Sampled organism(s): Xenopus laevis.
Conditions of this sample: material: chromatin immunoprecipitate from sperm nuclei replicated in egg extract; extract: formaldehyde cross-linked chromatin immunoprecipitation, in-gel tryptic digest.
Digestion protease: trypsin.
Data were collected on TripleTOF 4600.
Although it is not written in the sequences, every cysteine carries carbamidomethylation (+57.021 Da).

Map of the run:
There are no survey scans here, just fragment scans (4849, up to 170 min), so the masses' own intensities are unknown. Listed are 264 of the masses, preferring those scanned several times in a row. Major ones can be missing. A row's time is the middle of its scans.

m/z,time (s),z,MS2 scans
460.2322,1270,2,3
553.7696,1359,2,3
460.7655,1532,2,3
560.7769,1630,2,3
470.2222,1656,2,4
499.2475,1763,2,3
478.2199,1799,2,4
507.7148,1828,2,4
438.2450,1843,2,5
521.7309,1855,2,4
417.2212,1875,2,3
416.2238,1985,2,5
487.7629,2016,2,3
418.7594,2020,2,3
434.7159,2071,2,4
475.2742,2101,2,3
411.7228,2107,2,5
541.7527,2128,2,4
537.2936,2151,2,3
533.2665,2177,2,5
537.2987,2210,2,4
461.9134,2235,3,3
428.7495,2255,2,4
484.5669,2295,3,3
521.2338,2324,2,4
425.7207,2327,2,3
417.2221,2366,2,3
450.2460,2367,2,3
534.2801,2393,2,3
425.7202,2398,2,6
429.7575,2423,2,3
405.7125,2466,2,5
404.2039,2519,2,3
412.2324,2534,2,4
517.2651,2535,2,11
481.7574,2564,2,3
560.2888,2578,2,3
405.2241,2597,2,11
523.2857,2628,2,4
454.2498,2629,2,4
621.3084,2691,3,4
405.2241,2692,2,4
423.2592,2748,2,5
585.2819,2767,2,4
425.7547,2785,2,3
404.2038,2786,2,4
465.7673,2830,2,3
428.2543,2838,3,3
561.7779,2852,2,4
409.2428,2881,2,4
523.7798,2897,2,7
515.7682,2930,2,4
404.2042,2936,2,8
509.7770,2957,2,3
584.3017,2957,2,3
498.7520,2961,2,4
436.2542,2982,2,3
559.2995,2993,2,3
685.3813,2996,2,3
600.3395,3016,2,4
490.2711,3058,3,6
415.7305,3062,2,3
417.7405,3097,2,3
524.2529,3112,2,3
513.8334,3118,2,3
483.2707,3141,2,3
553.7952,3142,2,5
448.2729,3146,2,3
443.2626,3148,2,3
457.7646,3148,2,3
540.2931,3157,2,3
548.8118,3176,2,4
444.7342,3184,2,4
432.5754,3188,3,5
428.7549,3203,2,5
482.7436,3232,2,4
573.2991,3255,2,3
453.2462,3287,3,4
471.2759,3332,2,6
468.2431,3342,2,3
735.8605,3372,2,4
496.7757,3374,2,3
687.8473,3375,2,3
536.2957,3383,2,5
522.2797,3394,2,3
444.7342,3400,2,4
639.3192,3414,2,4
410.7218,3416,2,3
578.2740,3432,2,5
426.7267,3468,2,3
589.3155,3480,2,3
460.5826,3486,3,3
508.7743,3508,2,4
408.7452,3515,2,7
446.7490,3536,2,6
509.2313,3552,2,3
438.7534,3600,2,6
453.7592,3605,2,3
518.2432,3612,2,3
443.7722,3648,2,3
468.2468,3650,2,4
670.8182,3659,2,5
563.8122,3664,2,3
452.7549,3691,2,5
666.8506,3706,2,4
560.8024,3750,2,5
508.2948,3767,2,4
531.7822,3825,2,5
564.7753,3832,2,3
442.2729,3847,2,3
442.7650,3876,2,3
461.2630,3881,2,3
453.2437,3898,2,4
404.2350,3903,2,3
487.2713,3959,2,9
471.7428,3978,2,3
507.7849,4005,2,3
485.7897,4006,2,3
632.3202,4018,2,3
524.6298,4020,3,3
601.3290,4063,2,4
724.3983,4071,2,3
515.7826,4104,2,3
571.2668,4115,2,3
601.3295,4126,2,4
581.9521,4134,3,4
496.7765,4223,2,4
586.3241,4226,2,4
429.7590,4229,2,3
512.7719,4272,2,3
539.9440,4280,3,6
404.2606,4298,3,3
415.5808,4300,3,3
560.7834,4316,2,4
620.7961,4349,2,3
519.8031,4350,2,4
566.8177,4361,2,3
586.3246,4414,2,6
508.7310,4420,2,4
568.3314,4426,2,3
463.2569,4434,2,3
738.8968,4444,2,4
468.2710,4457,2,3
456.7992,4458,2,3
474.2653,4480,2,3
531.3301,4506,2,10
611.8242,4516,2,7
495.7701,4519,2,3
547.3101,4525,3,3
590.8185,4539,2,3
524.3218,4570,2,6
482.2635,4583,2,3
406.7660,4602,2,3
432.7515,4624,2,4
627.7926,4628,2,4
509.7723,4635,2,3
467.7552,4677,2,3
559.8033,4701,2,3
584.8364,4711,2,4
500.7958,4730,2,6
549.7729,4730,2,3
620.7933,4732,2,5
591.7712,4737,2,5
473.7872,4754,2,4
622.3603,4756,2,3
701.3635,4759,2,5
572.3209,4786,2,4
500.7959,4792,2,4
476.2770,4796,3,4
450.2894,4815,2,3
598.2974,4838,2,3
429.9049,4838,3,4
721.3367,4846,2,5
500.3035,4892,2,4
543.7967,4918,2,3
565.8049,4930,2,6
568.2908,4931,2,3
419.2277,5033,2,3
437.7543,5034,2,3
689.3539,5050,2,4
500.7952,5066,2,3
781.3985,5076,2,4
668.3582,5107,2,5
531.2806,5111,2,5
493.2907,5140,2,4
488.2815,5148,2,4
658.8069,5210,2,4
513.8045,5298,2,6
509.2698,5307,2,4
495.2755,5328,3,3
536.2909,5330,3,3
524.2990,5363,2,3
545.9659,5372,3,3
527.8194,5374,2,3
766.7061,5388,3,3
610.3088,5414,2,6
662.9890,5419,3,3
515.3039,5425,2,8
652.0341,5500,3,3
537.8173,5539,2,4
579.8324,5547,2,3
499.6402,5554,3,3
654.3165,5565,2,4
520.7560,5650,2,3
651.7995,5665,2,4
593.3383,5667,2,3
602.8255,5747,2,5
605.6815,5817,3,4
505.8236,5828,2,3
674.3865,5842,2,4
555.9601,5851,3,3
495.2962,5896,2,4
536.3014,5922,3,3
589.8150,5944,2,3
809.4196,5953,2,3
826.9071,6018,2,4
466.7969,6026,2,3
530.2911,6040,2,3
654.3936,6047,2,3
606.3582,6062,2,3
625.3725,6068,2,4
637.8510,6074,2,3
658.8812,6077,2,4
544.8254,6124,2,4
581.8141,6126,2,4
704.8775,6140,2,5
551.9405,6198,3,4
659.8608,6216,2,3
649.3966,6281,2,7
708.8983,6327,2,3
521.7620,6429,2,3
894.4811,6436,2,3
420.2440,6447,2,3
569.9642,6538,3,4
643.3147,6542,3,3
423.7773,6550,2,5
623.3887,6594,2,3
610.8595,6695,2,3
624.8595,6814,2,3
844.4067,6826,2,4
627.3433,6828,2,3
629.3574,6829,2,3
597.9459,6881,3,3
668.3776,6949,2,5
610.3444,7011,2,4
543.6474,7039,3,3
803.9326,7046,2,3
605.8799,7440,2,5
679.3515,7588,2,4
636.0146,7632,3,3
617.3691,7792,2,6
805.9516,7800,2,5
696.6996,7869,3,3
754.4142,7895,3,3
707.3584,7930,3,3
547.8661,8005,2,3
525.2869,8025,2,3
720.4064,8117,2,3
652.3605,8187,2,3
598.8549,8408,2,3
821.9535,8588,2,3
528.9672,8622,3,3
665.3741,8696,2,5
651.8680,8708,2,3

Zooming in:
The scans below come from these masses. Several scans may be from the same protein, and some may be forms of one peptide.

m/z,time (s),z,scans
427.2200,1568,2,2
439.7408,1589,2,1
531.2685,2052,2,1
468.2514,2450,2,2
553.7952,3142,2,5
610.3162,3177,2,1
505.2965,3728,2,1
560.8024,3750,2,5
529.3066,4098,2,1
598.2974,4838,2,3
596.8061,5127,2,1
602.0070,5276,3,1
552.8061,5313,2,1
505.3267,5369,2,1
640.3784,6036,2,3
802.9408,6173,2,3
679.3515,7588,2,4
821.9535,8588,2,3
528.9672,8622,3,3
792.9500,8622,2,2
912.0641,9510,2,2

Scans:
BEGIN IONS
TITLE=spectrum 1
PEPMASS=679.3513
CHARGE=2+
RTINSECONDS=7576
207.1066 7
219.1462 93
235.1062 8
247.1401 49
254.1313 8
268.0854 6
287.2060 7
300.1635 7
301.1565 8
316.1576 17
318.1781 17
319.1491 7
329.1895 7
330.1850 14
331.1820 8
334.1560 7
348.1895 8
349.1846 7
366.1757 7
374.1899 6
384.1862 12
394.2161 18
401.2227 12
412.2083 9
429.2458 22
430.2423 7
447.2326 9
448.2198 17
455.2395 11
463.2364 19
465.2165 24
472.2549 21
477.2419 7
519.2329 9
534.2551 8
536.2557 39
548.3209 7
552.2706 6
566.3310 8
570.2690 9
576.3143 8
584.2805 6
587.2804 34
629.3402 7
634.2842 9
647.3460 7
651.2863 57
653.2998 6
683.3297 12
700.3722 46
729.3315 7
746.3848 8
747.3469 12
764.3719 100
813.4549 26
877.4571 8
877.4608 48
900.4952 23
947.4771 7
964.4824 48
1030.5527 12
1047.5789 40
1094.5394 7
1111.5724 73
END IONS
Identified fragments:
  318.1781 y3
  465.2165 y4
  536.2557 y5
  651.2863 y6
  764.3719 y7
  877.4571 y8
  964.4824 y9
  1111.5724 y10
  247.1401 b2
  394.2161 b3
  301.1565 y3-NH3
  472.2549 y5-CH4SO
  519.2329 y5-NH3
  587.2804 y6-CH4SO
  700.3722 y7-CH4SO
  747.3469 y7-NH3
  813.4549 y8-CH4SO
  947.4771 y9-NH3
  1094.5394 y10-NH3
  463.2364 b4-H2O
  576.3143 b5-H2O
  219.1462 a2
Proposed peptide: FVFSLLDAM[Oxidation]NGK 99%
Source protein: Malate dehydrogenase (mdh2.L, Q6B4U5)

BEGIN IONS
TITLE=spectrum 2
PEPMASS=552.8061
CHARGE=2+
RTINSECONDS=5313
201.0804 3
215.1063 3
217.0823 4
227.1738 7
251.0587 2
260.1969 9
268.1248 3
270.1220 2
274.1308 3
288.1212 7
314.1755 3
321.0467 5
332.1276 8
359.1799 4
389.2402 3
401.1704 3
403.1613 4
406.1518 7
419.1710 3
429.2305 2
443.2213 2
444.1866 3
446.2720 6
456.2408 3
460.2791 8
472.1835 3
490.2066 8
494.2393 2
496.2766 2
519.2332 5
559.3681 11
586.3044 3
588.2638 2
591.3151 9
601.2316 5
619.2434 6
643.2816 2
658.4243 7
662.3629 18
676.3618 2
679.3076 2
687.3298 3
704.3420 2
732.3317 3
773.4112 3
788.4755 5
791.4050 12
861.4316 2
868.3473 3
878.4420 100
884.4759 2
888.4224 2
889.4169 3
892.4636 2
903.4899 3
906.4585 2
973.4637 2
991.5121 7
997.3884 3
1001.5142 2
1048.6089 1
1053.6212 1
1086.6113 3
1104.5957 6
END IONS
Identified fragments:
  260.1969 y2
  389.2402 y3
  460.2791 y4
  591.3151 y5
  662.3629 y6
  791.4050 y7
  878.4420 y8
  991.5121 y9
  227.1738 b2
  496.2766 b5-H2O
  1104.5957 prec
  217.0823 SE internal
  288.1212 SEA internal
  332.1276 EAM internal
Proposed peptide: LISEAMAELK 99%
Source protein: a variant or close relative of Malate dehydrogenase (mdh2.L, Q6B4U5)

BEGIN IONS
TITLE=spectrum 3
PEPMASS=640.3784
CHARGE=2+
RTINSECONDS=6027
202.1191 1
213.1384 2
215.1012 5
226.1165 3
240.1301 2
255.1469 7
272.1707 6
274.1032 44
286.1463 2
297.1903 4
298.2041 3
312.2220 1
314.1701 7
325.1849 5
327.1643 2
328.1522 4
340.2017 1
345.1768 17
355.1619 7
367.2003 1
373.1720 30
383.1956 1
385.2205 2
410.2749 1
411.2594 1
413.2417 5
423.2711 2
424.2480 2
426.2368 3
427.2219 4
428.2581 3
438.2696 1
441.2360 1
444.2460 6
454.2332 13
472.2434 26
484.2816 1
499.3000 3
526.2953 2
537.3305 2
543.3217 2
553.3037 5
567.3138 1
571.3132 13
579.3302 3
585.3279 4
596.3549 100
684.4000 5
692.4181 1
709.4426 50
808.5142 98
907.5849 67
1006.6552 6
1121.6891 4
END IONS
Identified fragments:
  272.1707 y2
  428.2581 y4
  499.3000 y5
  596.3549 y6
  709.4426 y7
  808.5142 y8
  907.5849 y9
  1006.6552 y10
  1121.6891 y11
  274.1032 b3
  373.1720 b4
  472.2434 b5
  571.3132 b6
  684.4000 b7
  255.1469 y2-NH3
  579.3302 y6-NH3
  692.4181 y7-NH3
  355.1619 b4-H2O
  454.2332 b5-H2O
  553.3037 b6-H2O
  345.1768 a4
  444.2460 a5
  543.3217 a6
  413.2417 DVVV internal
Proposed peptide: SADVVVIPAGVPR 99%
Source protein: Malate dehydrogenase (mdh2.L, Q6B4U5)

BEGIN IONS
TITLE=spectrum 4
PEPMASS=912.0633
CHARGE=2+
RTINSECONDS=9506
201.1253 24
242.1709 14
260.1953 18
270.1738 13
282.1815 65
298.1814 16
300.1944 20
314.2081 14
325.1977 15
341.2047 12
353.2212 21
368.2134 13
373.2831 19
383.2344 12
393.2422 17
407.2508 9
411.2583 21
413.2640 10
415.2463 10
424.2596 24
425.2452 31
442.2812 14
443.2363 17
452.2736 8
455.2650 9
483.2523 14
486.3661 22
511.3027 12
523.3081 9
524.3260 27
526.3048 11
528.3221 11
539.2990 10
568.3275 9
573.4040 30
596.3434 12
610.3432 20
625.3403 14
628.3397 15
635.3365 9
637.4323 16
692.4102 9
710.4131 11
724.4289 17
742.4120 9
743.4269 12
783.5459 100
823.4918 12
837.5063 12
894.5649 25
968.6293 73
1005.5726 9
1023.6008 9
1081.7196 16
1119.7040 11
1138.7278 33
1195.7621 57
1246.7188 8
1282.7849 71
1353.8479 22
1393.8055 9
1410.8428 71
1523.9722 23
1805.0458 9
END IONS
Identified fragments:
  260.1953 y2
  373.2831 y3
  486.3661 y4
  573.4040 y5
  783.5459 y7
  968.6293 y9
  1081.7196 y10
  1138.7278 y11
  1195.7621 y12
  1282.7849 y13
  1353.8479 y14
  1410.8428 y15
  201.1253 b2
  300.1944 b3
  742.4120 b9
  894.5649 y8-NH3
  1393.8055 y15-NH3
  282.1815 b3-H2O
  837.5063 b10-H2O
  298.1814 PLS internal
  314.2081 TVL internal
  637.4323 PLSLLL internal
Proposed peptide: VTVLGASGGIGQPLSLLLK 99%
Source protein: Malate dehydrogenase (mdh2.L, Q6B4U5)

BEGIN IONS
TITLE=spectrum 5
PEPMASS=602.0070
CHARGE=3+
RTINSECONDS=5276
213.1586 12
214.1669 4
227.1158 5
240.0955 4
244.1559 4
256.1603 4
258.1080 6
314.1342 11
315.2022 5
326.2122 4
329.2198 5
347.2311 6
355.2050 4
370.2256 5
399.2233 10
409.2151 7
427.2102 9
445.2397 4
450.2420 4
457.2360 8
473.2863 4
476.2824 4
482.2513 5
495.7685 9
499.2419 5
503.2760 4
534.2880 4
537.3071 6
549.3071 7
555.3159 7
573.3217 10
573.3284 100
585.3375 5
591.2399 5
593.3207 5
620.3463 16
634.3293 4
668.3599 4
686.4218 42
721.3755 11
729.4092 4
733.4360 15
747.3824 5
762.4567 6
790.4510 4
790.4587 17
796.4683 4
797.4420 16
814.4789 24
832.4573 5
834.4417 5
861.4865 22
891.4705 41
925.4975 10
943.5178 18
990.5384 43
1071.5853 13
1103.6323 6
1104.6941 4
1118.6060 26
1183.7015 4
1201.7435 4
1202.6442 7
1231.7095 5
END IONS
Identified fragments:
  347.2311 y3
  476.2824 y4
  573.3217 y5
  686.4218 y6
  814.4789 y7
  943.5178 y8
  1071.5853 y10
  620.3463 b6
  733.4360 b7
  790.4510 b8
  861.4865 b9
  990.5384 b10
  495.7685 b10++
  1118.6060 b11
  329.2198 y3-H2O
  555.3159 y5-H2O
  796.4683 y7-H2O
  797.4420 y7-NH3
  399.2233 y7-NH3++
  925.4975 y8-H2O
  762.4567 a8
Proposed peptide: AKVTGYLGAEQLPESLK 99%
Source protein: Malate dehydrogenase (mdh2.L, Q6B4U5)

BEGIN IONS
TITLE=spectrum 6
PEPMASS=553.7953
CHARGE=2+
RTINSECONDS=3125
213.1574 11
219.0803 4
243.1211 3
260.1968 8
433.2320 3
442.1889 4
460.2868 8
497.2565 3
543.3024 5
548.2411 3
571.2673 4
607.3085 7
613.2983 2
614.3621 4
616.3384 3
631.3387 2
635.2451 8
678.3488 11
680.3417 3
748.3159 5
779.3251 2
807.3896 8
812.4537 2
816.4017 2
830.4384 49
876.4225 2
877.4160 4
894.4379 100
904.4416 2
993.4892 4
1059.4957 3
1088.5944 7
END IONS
Identified fragments:
  260.1968 y2
  607.3085 y5
  678.3488 y6
  807.3896 y7
  894.4379 y8
  993.4892 y9
  497.2565 y9++
  213.1574 b2
  876.4225 y8-H2O
  219.0803 AM[Oxidation] internal
Proposed peptide: LVSEAM[Oxidation]AELK 99%
Source protein: Malate dehydrogenase (mdh2.L, Q6B4U5)

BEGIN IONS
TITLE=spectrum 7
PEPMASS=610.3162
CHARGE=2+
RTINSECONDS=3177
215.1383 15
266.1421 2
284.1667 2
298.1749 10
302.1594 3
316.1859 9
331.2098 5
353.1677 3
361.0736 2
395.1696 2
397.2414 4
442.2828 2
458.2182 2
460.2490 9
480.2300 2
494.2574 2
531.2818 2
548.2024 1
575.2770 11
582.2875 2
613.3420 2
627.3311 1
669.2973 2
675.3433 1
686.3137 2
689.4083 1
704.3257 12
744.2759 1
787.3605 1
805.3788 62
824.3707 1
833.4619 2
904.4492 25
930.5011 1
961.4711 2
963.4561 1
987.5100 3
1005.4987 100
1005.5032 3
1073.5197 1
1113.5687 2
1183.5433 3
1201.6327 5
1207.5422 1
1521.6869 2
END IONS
Identified fragments:
  331.2098 y3
  460.2490 y4
  575.2770 y5
  704.3257 y6
  805.3788 y7
  904.4492 y8
  1005.4987 y9
  215.1383 b2
  316.1859 b3
  686.3137 y6-H2O
  787.3605 y7-H2O
  298.1749 b3-H2O
  397.2414 b4-H2O
  627.3311 b6-H2O
Proposed peptide: TITVTEDEGVR 99%
Source protein: 3-ketoacyl-CoA thiolase, peroxisomal (acaa1.L, Q7SYR2)

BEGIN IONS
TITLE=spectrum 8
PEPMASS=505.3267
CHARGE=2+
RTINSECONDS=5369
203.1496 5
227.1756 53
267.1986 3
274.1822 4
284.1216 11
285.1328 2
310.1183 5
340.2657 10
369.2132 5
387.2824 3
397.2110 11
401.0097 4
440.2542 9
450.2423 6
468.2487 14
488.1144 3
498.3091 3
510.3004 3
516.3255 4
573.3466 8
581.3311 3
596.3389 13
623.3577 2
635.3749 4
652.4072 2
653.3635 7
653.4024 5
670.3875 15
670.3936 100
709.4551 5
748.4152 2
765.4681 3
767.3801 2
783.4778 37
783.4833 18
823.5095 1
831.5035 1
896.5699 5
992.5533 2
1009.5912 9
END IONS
Identified fragments:
  670.3875 y5
  783.4778 y6
  227.1756 b2
  340.2657 b3
  653.3635 y5-NH3
Proposed peptide: LLIRHMVK 60%; alternatively other 40%
Source protein: Voltage-dependent P/Q-type calcium channel subunit alpha-1A (cacna1a.S, A0A8J1MTQ9), if the peptide is right

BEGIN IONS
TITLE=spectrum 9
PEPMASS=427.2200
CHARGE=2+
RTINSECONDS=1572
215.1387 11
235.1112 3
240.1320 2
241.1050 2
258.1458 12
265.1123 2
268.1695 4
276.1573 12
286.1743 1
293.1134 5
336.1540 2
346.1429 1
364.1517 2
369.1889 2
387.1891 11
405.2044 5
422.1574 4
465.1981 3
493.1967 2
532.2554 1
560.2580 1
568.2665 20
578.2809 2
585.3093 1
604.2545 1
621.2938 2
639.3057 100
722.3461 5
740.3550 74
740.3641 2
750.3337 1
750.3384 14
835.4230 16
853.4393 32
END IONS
Identified fragments:
  276.1573 y2
  405.2044 y3
  568.2665 y4
  639.3057 y5
  740.3550 y6
  215.1387 b2
  286.1743 b3
  578.2809 b5
  258.1458 y2-H2O
  387.1891 y3-H2O
  621.2938 y5-H2O
  722.3461 y6-H2O
  268.1695 b3-H2O
  853.4393 prec
  235.1112 AY internal
  293.1134 YE internal
  346.1429 AYE-H2O internal
  364.1517 AYE internal
  422.1574 YEE internal
  465.1981 TAYE internal
  493.1967 AYEE internal
Proposed peptide: LTAYEEK 99%
Source protein: Malate dehydrogenase (mdh2.L, Q6B4U5)

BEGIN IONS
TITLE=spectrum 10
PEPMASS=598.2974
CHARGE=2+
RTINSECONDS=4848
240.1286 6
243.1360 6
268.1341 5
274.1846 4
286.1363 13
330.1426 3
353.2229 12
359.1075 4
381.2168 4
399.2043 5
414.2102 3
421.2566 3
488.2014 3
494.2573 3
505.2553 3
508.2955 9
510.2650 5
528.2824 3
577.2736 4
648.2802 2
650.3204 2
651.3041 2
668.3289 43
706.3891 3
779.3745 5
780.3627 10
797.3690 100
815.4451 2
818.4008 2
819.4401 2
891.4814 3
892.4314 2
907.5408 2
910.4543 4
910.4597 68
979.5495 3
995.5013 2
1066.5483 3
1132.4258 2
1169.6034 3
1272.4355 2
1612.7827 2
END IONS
Identified fragments:
  274.1846 y2
  421.2566 y3
  508.2955 y4
  668.3289 y5
  797.3690 y6
  910.4543 y7
  505.2553 y8++
  1066.5483 y9
  286.1363 b3
  650.3204 y5-H2O
  651.3041 y5-NH3
  892.4314 y7-H2O
  268.1341 b3-H2O
  381.2168 b4-H2O
  510.2650 b5-H2O
  243.1360 IE internal
Proposed peptide: EGVIECSFVR 99%
Source protein: Malate dehydrogenase (mdh2.L, Q6B4U5)

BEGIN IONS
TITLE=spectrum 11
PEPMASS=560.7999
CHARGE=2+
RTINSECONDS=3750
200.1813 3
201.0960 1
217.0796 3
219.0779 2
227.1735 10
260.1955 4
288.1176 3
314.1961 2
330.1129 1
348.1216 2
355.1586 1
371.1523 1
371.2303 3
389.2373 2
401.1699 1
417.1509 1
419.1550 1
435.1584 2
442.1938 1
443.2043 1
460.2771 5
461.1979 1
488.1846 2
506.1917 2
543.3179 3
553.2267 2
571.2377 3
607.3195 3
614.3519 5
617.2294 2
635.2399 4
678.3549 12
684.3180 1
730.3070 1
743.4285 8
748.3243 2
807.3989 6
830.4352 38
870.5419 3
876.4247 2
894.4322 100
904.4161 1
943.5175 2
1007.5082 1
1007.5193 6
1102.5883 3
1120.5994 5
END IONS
Relative to scan 2, this peptide measures about 15.99 Da heavier. The peaks in common include scan 2's b2, y2, y3 and y4. Shifted by that mass: that scan's y6 to 678.3549, y7 to 807.3989, y8 to 894.4322, y9 to 1007.5082.
Identified fragments:
  260.1955 y2
  389.2373 y3
  460.2771 y4
  607.3195 y5
  678.3549 y6
  807.3989 y7
  894.4322 y8
  1007.5082 y9
  227.1735 b2
  371.2303 y3-H2O
  543.3179 y5-CH4SO
  614.3519 y6-CH4SO
  876.4247 y8-H2O
  1120.5994 prec
  219.0779 AM[Oxidation] internal
  288.1176 SEA internal
  330.1129 EAM[Oxidation]-H2O internal
  348.1216 EAM[Oxidation] internal
  435.1584 SEAM[Oxidation] internal
Proposed peptide: LISEAM[Oxidation]AELK 99%
Source protein: a variant or close relative of Malate dehydrogenase (mdh2.L, Q6B4U5)

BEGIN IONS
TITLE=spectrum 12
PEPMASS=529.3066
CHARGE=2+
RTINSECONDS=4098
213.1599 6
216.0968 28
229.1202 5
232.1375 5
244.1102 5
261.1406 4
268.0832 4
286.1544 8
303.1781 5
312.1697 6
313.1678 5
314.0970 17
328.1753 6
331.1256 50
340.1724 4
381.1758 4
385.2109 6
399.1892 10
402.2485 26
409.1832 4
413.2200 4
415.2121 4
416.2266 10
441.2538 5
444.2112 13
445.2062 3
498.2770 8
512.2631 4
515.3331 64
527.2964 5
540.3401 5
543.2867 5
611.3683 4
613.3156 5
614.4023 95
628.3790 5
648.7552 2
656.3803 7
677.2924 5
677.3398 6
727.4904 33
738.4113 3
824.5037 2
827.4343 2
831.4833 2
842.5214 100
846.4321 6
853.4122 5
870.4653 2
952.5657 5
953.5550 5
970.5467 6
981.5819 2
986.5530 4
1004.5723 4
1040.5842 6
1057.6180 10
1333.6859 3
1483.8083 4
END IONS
Identified fragments:
  232.1375 y2
  303.1781 y3
  402.2485 y4
  515.3331 y5
  614.4023 y6
  727.4904 y7
  842.5214 y8
  216.0968 b2
  331.1256 b3
  444.2112 b4
  543.2867 b5
  286.1544 y3-NH3
  824.5037 y8-H2O
  952.5657 y9-H2O
  953.5550 y9-NH3
  314.0970 b3-NH3
  738.4113 b7-NH3
  213.1599 IV internal
  229.1202 DI internal
Proposed peptide: SQDIVIVAGR 99%
Source protein: 3-ketoacyl-CoA thiolase, peroxisomal (acaa1.L, Q7SYR2)

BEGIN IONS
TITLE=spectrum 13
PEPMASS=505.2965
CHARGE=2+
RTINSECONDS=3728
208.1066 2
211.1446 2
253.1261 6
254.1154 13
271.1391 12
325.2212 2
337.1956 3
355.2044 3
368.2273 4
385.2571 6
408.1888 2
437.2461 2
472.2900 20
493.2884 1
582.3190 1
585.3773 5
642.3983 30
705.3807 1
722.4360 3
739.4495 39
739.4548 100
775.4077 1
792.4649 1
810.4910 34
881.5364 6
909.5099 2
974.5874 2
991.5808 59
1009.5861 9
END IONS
Identified fragments:
  385.2571 y3
  472.2900 y4
  585.3773 y5
  642.3983 y6
  739.4495 y7
  810.4910 y8
  881.5364 y9
  271.1391 b3
  368.2273 y3-NH3
  722.4360 y7-NH3
  792.4649 y8-H2O
  253.1261 b3-H2O
  254.1154 b3-NH3
  408.1888 b5-NH3
  1009.5861 prec
  211.1446 PL internal
Proposed peptide: QAAPGLSPLR 99%
Source protein: CDGSH iron-sulfur domain-containing protein 3, mitochondrial (LOC108708105, A0A1L8HEC8)

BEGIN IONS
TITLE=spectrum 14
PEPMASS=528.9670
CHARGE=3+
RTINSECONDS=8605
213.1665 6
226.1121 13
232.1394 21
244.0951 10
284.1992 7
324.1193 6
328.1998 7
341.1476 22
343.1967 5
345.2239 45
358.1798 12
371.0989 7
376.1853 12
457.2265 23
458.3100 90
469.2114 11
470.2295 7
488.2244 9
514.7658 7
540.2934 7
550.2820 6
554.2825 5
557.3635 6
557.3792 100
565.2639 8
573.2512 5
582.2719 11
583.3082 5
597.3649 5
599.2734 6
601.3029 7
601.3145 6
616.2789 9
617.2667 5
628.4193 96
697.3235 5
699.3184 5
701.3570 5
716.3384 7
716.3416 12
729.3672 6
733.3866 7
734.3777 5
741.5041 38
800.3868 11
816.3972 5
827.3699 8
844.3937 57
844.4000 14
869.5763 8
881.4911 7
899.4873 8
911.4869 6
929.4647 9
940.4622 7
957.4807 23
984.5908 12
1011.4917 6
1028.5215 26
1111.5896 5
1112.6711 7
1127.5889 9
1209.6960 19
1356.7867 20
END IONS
Identified fragments:
  232.1394 y2
  345.2239 y3
  458.3100 y4
  557.3792 y5
  628.4193 y6
  741.5041 y7
  869.5763 y8
  984.5908 y9
  1112.6711 y10
  1209.6960 y11
  1356.7867 y12
  376.1853 b3
  601.3029 b5
  716.3384 b6
  844.3937 b7
  957.4807 b8
  1028.5215 b9
  1127.5889 b10
  328.1998 y3-NH3
  358.1798 b3-H2O
  827.3699 b7-NH3
  940.4622 b8-NH3
  1011.4917 b9-NH3
  816.3972 a7
  244.0951 QD internal
  284.1992 LAV internal
  341.1476 PQD internal
  469.2114 PQDQ internal
Proposed peptide: VEFPQDQLAVLIGR 99%
Source protein: a variant or close relative of Malate dehydrogenase (mdh2.L, Q6B4U5)

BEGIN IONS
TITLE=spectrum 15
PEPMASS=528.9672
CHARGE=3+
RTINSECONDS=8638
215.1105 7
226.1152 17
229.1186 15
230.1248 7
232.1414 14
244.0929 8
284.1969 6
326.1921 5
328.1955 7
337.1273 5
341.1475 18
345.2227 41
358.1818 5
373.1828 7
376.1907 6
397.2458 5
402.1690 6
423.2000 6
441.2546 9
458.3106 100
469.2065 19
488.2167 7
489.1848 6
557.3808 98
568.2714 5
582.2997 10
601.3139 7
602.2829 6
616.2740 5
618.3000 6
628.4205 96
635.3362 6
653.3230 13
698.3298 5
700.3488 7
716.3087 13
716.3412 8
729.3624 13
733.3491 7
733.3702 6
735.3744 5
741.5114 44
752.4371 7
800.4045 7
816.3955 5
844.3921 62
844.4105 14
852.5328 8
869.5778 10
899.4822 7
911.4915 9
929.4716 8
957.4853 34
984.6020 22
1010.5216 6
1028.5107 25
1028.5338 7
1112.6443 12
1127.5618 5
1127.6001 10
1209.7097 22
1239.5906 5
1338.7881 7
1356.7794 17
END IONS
The same precursor as scan 14. Shared peaks include scan 14's y4, y5, y6, y7, y8, y9, y11 and y12.
Identified fragments:
  232.1414 y2
  345.2227 y3
  458.3106 y4
  557.3808 y5
  628.4205 y6
  741.5114 y7
  869.5778 y8
  984.6020 y9
  1112.6443 y10
  1209.7097 y11
  1356.7794 y12
  229.1186 b2
  376.1907 b3
  601.3139 b5
  716.3412 b6
  844.3921 b7
  957.4853 b8
  1028.5107 b9
  1127.5618 b10
  215.1105 y2-NH3
  328.1955 y3-NH3
  852.5328 y8-NH3
  1338.7881 y12-H2O
  358.1818 b3-H2O
  698.3298 b6-H2O
  1010.5216 b9-H2O
  816.3955 a7
  244.0929 QD internal
  284.1969 LAV internal
  341.1475 PQD internal
  469.2065 PQDQ internal
  488.2167 FPQD internal
Proposed peptide: VEFPQDQLAVLIGR 99%
Source protein: a variant or close relative of Malate dehydrogenase (mdh2.L, Q6B4U5)

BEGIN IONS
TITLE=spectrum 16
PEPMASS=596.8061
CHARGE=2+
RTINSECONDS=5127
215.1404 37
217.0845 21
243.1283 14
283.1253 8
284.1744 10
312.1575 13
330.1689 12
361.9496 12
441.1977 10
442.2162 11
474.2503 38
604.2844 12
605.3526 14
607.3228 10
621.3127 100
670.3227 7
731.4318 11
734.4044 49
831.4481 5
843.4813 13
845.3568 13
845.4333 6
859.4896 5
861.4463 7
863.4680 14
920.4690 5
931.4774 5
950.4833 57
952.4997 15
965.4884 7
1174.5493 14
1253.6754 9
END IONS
Identified fragments:
  474.2503 y4
  621.3127 y5
  734.4044 y6
  950.4833 y8
  330.1689 b3
  604.2844 y5-NH3
  845.4333 y7-H2O
  312.1575 b3-H2O
  441.1977 b4-H2O
  215.1404 a2
  217.0845 SE internal
Proposed peptide: ELSELFGNQR 99%
Source protein: Peroxiredoxin-5 (XELAEV_18022201mg, A0A974HNH0)

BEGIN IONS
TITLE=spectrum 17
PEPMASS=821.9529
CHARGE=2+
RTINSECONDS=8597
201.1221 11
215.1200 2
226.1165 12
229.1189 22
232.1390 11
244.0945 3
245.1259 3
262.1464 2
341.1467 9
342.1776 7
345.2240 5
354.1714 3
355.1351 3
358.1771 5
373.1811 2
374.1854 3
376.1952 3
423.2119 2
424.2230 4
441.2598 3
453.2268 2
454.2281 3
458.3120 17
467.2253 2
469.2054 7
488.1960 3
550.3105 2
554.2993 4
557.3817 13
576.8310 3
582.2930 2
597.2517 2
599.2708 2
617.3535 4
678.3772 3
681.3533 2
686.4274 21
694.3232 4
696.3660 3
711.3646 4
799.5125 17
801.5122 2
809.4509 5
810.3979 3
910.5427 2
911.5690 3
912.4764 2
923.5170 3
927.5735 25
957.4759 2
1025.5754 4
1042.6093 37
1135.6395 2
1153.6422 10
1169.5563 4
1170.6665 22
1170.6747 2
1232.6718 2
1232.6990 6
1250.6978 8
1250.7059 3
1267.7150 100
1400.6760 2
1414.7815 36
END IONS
Identified fragments:
  232.1390 y2
  345.2240 y3
  458.3120 y4
  557.3817 y5
  686.4274 y6
  799.5125 y7
  927.5735 y8
  1042.6093 y9
  1170.6665 y10
  1267.7150 y11
  1414.7815 y12
  229.1189 b2
  376.1952 b3
  957.4759 b8
  215.1200 y2-NH3
  910.5427 y8-NH3
  1025.5754 y9-NH3
  1153.6422 y10-NH3
  576.8310 y10-H2O++
  1250.6978 y11-NH3
  358.1771 b3-H2O
  201.1221 a2
  244.0945 QD internal
  341.1467 PQD internal
  469.2054 PQDQ internal
  582.2930 PQDQL internal
Proposed peptide: VEFPQDQLEVLIGR 99%
Source protein: Malate dehydrogenase (mdh2.L, Q6B4U5)

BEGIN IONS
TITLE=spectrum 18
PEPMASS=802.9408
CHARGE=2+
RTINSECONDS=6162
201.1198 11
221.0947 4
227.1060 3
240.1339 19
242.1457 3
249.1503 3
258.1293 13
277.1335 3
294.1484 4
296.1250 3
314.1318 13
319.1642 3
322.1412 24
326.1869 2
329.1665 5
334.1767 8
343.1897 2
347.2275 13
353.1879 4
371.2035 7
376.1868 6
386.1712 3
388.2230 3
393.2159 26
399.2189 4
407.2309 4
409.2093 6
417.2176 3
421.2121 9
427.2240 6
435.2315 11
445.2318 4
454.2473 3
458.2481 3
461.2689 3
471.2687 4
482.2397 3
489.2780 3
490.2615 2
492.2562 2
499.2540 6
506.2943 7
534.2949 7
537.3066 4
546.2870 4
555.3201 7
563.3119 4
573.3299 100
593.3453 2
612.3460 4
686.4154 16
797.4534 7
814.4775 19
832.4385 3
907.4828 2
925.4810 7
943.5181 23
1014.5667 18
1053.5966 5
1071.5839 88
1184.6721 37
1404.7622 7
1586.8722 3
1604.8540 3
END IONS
Against scan 5, this peptide measures about 199.13 Da lighter. Recurring here: scan 5's y3, y5, y6, y7, y8 and y10. Moved by the same mass: that scan's b6 to 421.2121 (b4 here), b7 to 534.2949 (b5 here).
Identified fragments:
  347.2275 y3
  573.3299 y5
  686.4154 y6
  814.4775 y7
  943.5181 y8
  1014.5667 y9
  1071.5839 y10
  1184.6721 y11
  1404.7622 y13
  201.1198 b2
  421.2121 b4
  534.2949 b5
  555.3201 y5-H2O
  797.4534 y7-NH3
  399.2189 y7-NH3++
  925.4810 y8-H2O
  499.2540 y9-NH3++
  240.1339 b3-H2O
  393.2159 a4
  221.0947 GY internal
  227.1060 PE internal
  322.1412 TGY internal
  334.1767 GYL internal
  386.1712 GAEQ internal
  427.2240 LPES internal
  435.2315 TGYL internal
Proposed peptide: VTGYLGAEQLPESLK 99%
Source protein: Malate dehydrogenase (mdh2.L, Q6B4U5)

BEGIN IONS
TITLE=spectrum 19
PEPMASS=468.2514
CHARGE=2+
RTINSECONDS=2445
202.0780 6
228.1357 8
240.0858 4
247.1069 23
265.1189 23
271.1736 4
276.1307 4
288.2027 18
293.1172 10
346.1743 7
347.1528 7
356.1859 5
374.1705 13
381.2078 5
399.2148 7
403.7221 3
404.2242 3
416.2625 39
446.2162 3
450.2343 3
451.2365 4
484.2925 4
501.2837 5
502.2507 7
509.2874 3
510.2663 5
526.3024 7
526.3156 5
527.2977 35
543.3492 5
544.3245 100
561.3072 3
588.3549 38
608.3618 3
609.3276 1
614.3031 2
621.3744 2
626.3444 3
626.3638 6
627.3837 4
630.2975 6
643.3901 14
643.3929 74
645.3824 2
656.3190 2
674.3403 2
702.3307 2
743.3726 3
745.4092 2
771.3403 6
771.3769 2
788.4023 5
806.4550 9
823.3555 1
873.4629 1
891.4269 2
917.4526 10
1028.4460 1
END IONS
Identified fragments:
  288.2027 y2
  416.2625 y3
  544.3245 y4
  643.3901 y5
  806.4550 y6
  403.7221 y6++
  293.1172 b2
  271.1736 y2-NH3
  527.2977 y4-NH3
  626.3638 y5-NH3
  374.1705 b3-H2O
  630.2975 b5-H2O
  743.3726 b6-H2O
  265.1189 a2
  228.1357 VQ internal
Proposed peptide: EYVQQLR 99%
Source protein: Large ribosomal subunit protein uL22m (mrpl22.L, A0A8J1MJS6)

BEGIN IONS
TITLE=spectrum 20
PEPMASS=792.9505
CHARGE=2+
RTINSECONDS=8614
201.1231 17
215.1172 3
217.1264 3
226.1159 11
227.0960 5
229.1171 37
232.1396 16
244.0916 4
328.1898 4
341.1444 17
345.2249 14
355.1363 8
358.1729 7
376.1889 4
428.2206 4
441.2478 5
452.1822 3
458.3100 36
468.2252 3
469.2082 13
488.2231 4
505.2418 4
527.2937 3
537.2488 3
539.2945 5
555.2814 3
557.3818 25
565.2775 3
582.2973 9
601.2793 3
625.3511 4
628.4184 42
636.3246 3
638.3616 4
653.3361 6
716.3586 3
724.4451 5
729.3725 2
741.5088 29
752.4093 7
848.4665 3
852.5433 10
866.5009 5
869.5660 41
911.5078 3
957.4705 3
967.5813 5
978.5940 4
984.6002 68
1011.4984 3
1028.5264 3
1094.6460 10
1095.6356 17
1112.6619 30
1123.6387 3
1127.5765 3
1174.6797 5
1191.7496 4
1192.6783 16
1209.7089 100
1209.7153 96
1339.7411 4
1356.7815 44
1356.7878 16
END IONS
Same neutral mass as scan 15, at another charge and at about the same time. Shared peaks include scan 15's y5, y6, y7, y8, y9, y10, y11 and y12.
Identified fragments:
  232.1396 y2
  345.2249 y3
  458.3100 y4
  557.3818 y5
  628.4184 y6
  741.5088 y7
  869.5660 y8
  984.6002 y9
  1112.6619 y10
  1209.7089 y11
  1356.7815 y12
  229.1171 b2
  376.1889 b3
  957.4705 b8
  1028.5264 b9
  1127.5765 b10
  215.1172 y2-NH3
  852.5433 y8-NH3
  967.5813 y9-NH3
  1094.6460 y10-H2O
  1095.6356 y10-NH3
  1192.6783 y11-NH3
  1339.7411 y12-NH3
  358.1729 b3-H2O
  1011.4984 b9-NH3
  201.1231 a2
  469.2082 PQDQ internal
Proposed peptide: VEFPQDQLAVLIGR 99%
Source protein: a variant or close relative of Malate dehydrogenase (mdh2.L, Q6B4U5)

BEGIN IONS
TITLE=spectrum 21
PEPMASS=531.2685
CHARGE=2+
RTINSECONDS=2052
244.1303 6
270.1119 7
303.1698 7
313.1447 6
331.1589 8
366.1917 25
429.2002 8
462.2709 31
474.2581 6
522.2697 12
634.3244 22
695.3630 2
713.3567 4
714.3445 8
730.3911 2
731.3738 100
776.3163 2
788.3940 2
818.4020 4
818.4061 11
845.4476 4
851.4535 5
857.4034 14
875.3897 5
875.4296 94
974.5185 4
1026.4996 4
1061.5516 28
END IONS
Identified fragments:
  462.2709 y4
  634.3244 y6
  731.3738 y7
  366.1917 y7++
  818.4020 y8
  875.4296 y9
  244.1303 b3
  331.1589 b4
  713.3567 b8
  714.3445 y7-NH3
  857.4034 y9-H2O
  303.1698 a4
  522.2697 prec-H2O++
  270.1119 PGD internal
Proposed peptide: SVGSPGDISSR 99%
Source protein: 3-ketoacyl-CoA thiolase, peroxisomal (acaa1.L, Q7SYR2)

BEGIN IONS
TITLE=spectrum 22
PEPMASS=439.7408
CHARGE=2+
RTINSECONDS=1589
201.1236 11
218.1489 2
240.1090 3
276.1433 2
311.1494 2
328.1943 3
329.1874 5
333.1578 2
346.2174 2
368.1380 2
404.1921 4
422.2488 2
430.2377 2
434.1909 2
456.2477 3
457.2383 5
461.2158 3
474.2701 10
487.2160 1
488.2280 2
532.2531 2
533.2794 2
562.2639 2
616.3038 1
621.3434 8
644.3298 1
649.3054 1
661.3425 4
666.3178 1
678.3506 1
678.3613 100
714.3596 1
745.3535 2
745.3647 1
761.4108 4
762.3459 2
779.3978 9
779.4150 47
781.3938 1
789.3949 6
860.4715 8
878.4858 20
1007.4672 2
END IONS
Identified fragments:
  218.1489 y2
  346.2174 y3
  474.2701 y4
  621.3434 y5
  678.3613 y6
  779.3978 y7
  201.1236 b2
  533.2794 b5
  661.3425 b6
  329.1874 y3-NH3
  457.2383 y4-NH3
  761.4108 y7-H2O
  714.3596 b7-H2O
  333.1578 GFQ internal
  404.1921 FQQ internal
  461.2158 GFQQ internal
Proposed peptide: VTGFQQAK 99%
Source protein: Large ribosomal subunit protein uL22m (mrpl22.L, A0A8J1MJS6)

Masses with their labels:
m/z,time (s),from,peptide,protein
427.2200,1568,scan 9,LTAYEEK,mdh2.L
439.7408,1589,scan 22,VTGFQQAK,mrpl22.L
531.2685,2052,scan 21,SVGSPGDISSR,acaa1.L
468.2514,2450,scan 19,EYVQQLR,mrpl22.L
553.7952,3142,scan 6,LVSEAM[Oxidation]AELK,mdh2.L
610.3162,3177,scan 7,TITVTEDEGVR,acaa1.L
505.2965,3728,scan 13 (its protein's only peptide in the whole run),QAAPGLSPLR,"CDGSH iron-sulfur domain-containing protein 3, mitochondrial (A0A1L8HEC8) (rests on one peptide)"
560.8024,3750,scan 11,LISEAM[Oxidation]AELK,a variant or close relative of mdh2.L
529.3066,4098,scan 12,SQDIVIVAGR,acaa1.L
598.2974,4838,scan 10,EGVIECSFVR,mdh2.L
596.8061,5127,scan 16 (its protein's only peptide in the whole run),ELSELFGNQR,Peroxiredoxin-5 (A0A974HNH0) (rests on one peptide)
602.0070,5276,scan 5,AKVTGYLGAEQLPESLK,mdh2.L
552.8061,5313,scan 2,LISEAMAELK,a variant or close relative of mdh2.L
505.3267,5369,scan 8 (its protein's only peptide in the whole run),LLIRHMVK (uncertain),"cacna1a.S, if the peptide is right (rests on one peptide)"
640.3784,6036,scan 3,SADVVVIPAGVPR,mdh2.L
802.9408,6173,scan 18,VTGYLGAEQLPESLK,mdh2.L
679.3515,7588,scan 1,FVFSLLDAM[Oxidation]NGK,mdh2.L
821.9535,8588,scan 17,VEFPQDQLEVLIGR,mdh2.L
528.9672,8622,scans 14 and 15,VEFPQDQLAVLIGR,a variant or close relative of mdh2.L
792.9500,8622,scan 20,VEFPQDQLAVLIGR,a variant or close relative of mdh2.L
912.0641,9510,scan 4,VTVLGASGGIGQPLSLLLK,mdh2.L

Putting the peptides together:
- Scans 1, 2, 3, 4, 5, 6, 9, 10, 11, 14, 15, 17, 18 and 20: 11 peptides of Malate dehydrogenase (mdh2.L, Q6B4U5) or of its close relatives.
- Scans 7, 12 and 21: 3 peptides of 3-ketoacyl-CoA thiolase, peroxisomal (acaa1.L, Q7SYR2). These scans cover residues 30-39, 152-162 and 234-244 of its 419 residues.
- Scans 19 and 22: 2 peptides of Large ribosomal subunit protein uL22m (mrpl22.L, A0A8J1MJS6). These scans cover residues 182-196 of its 204 residues.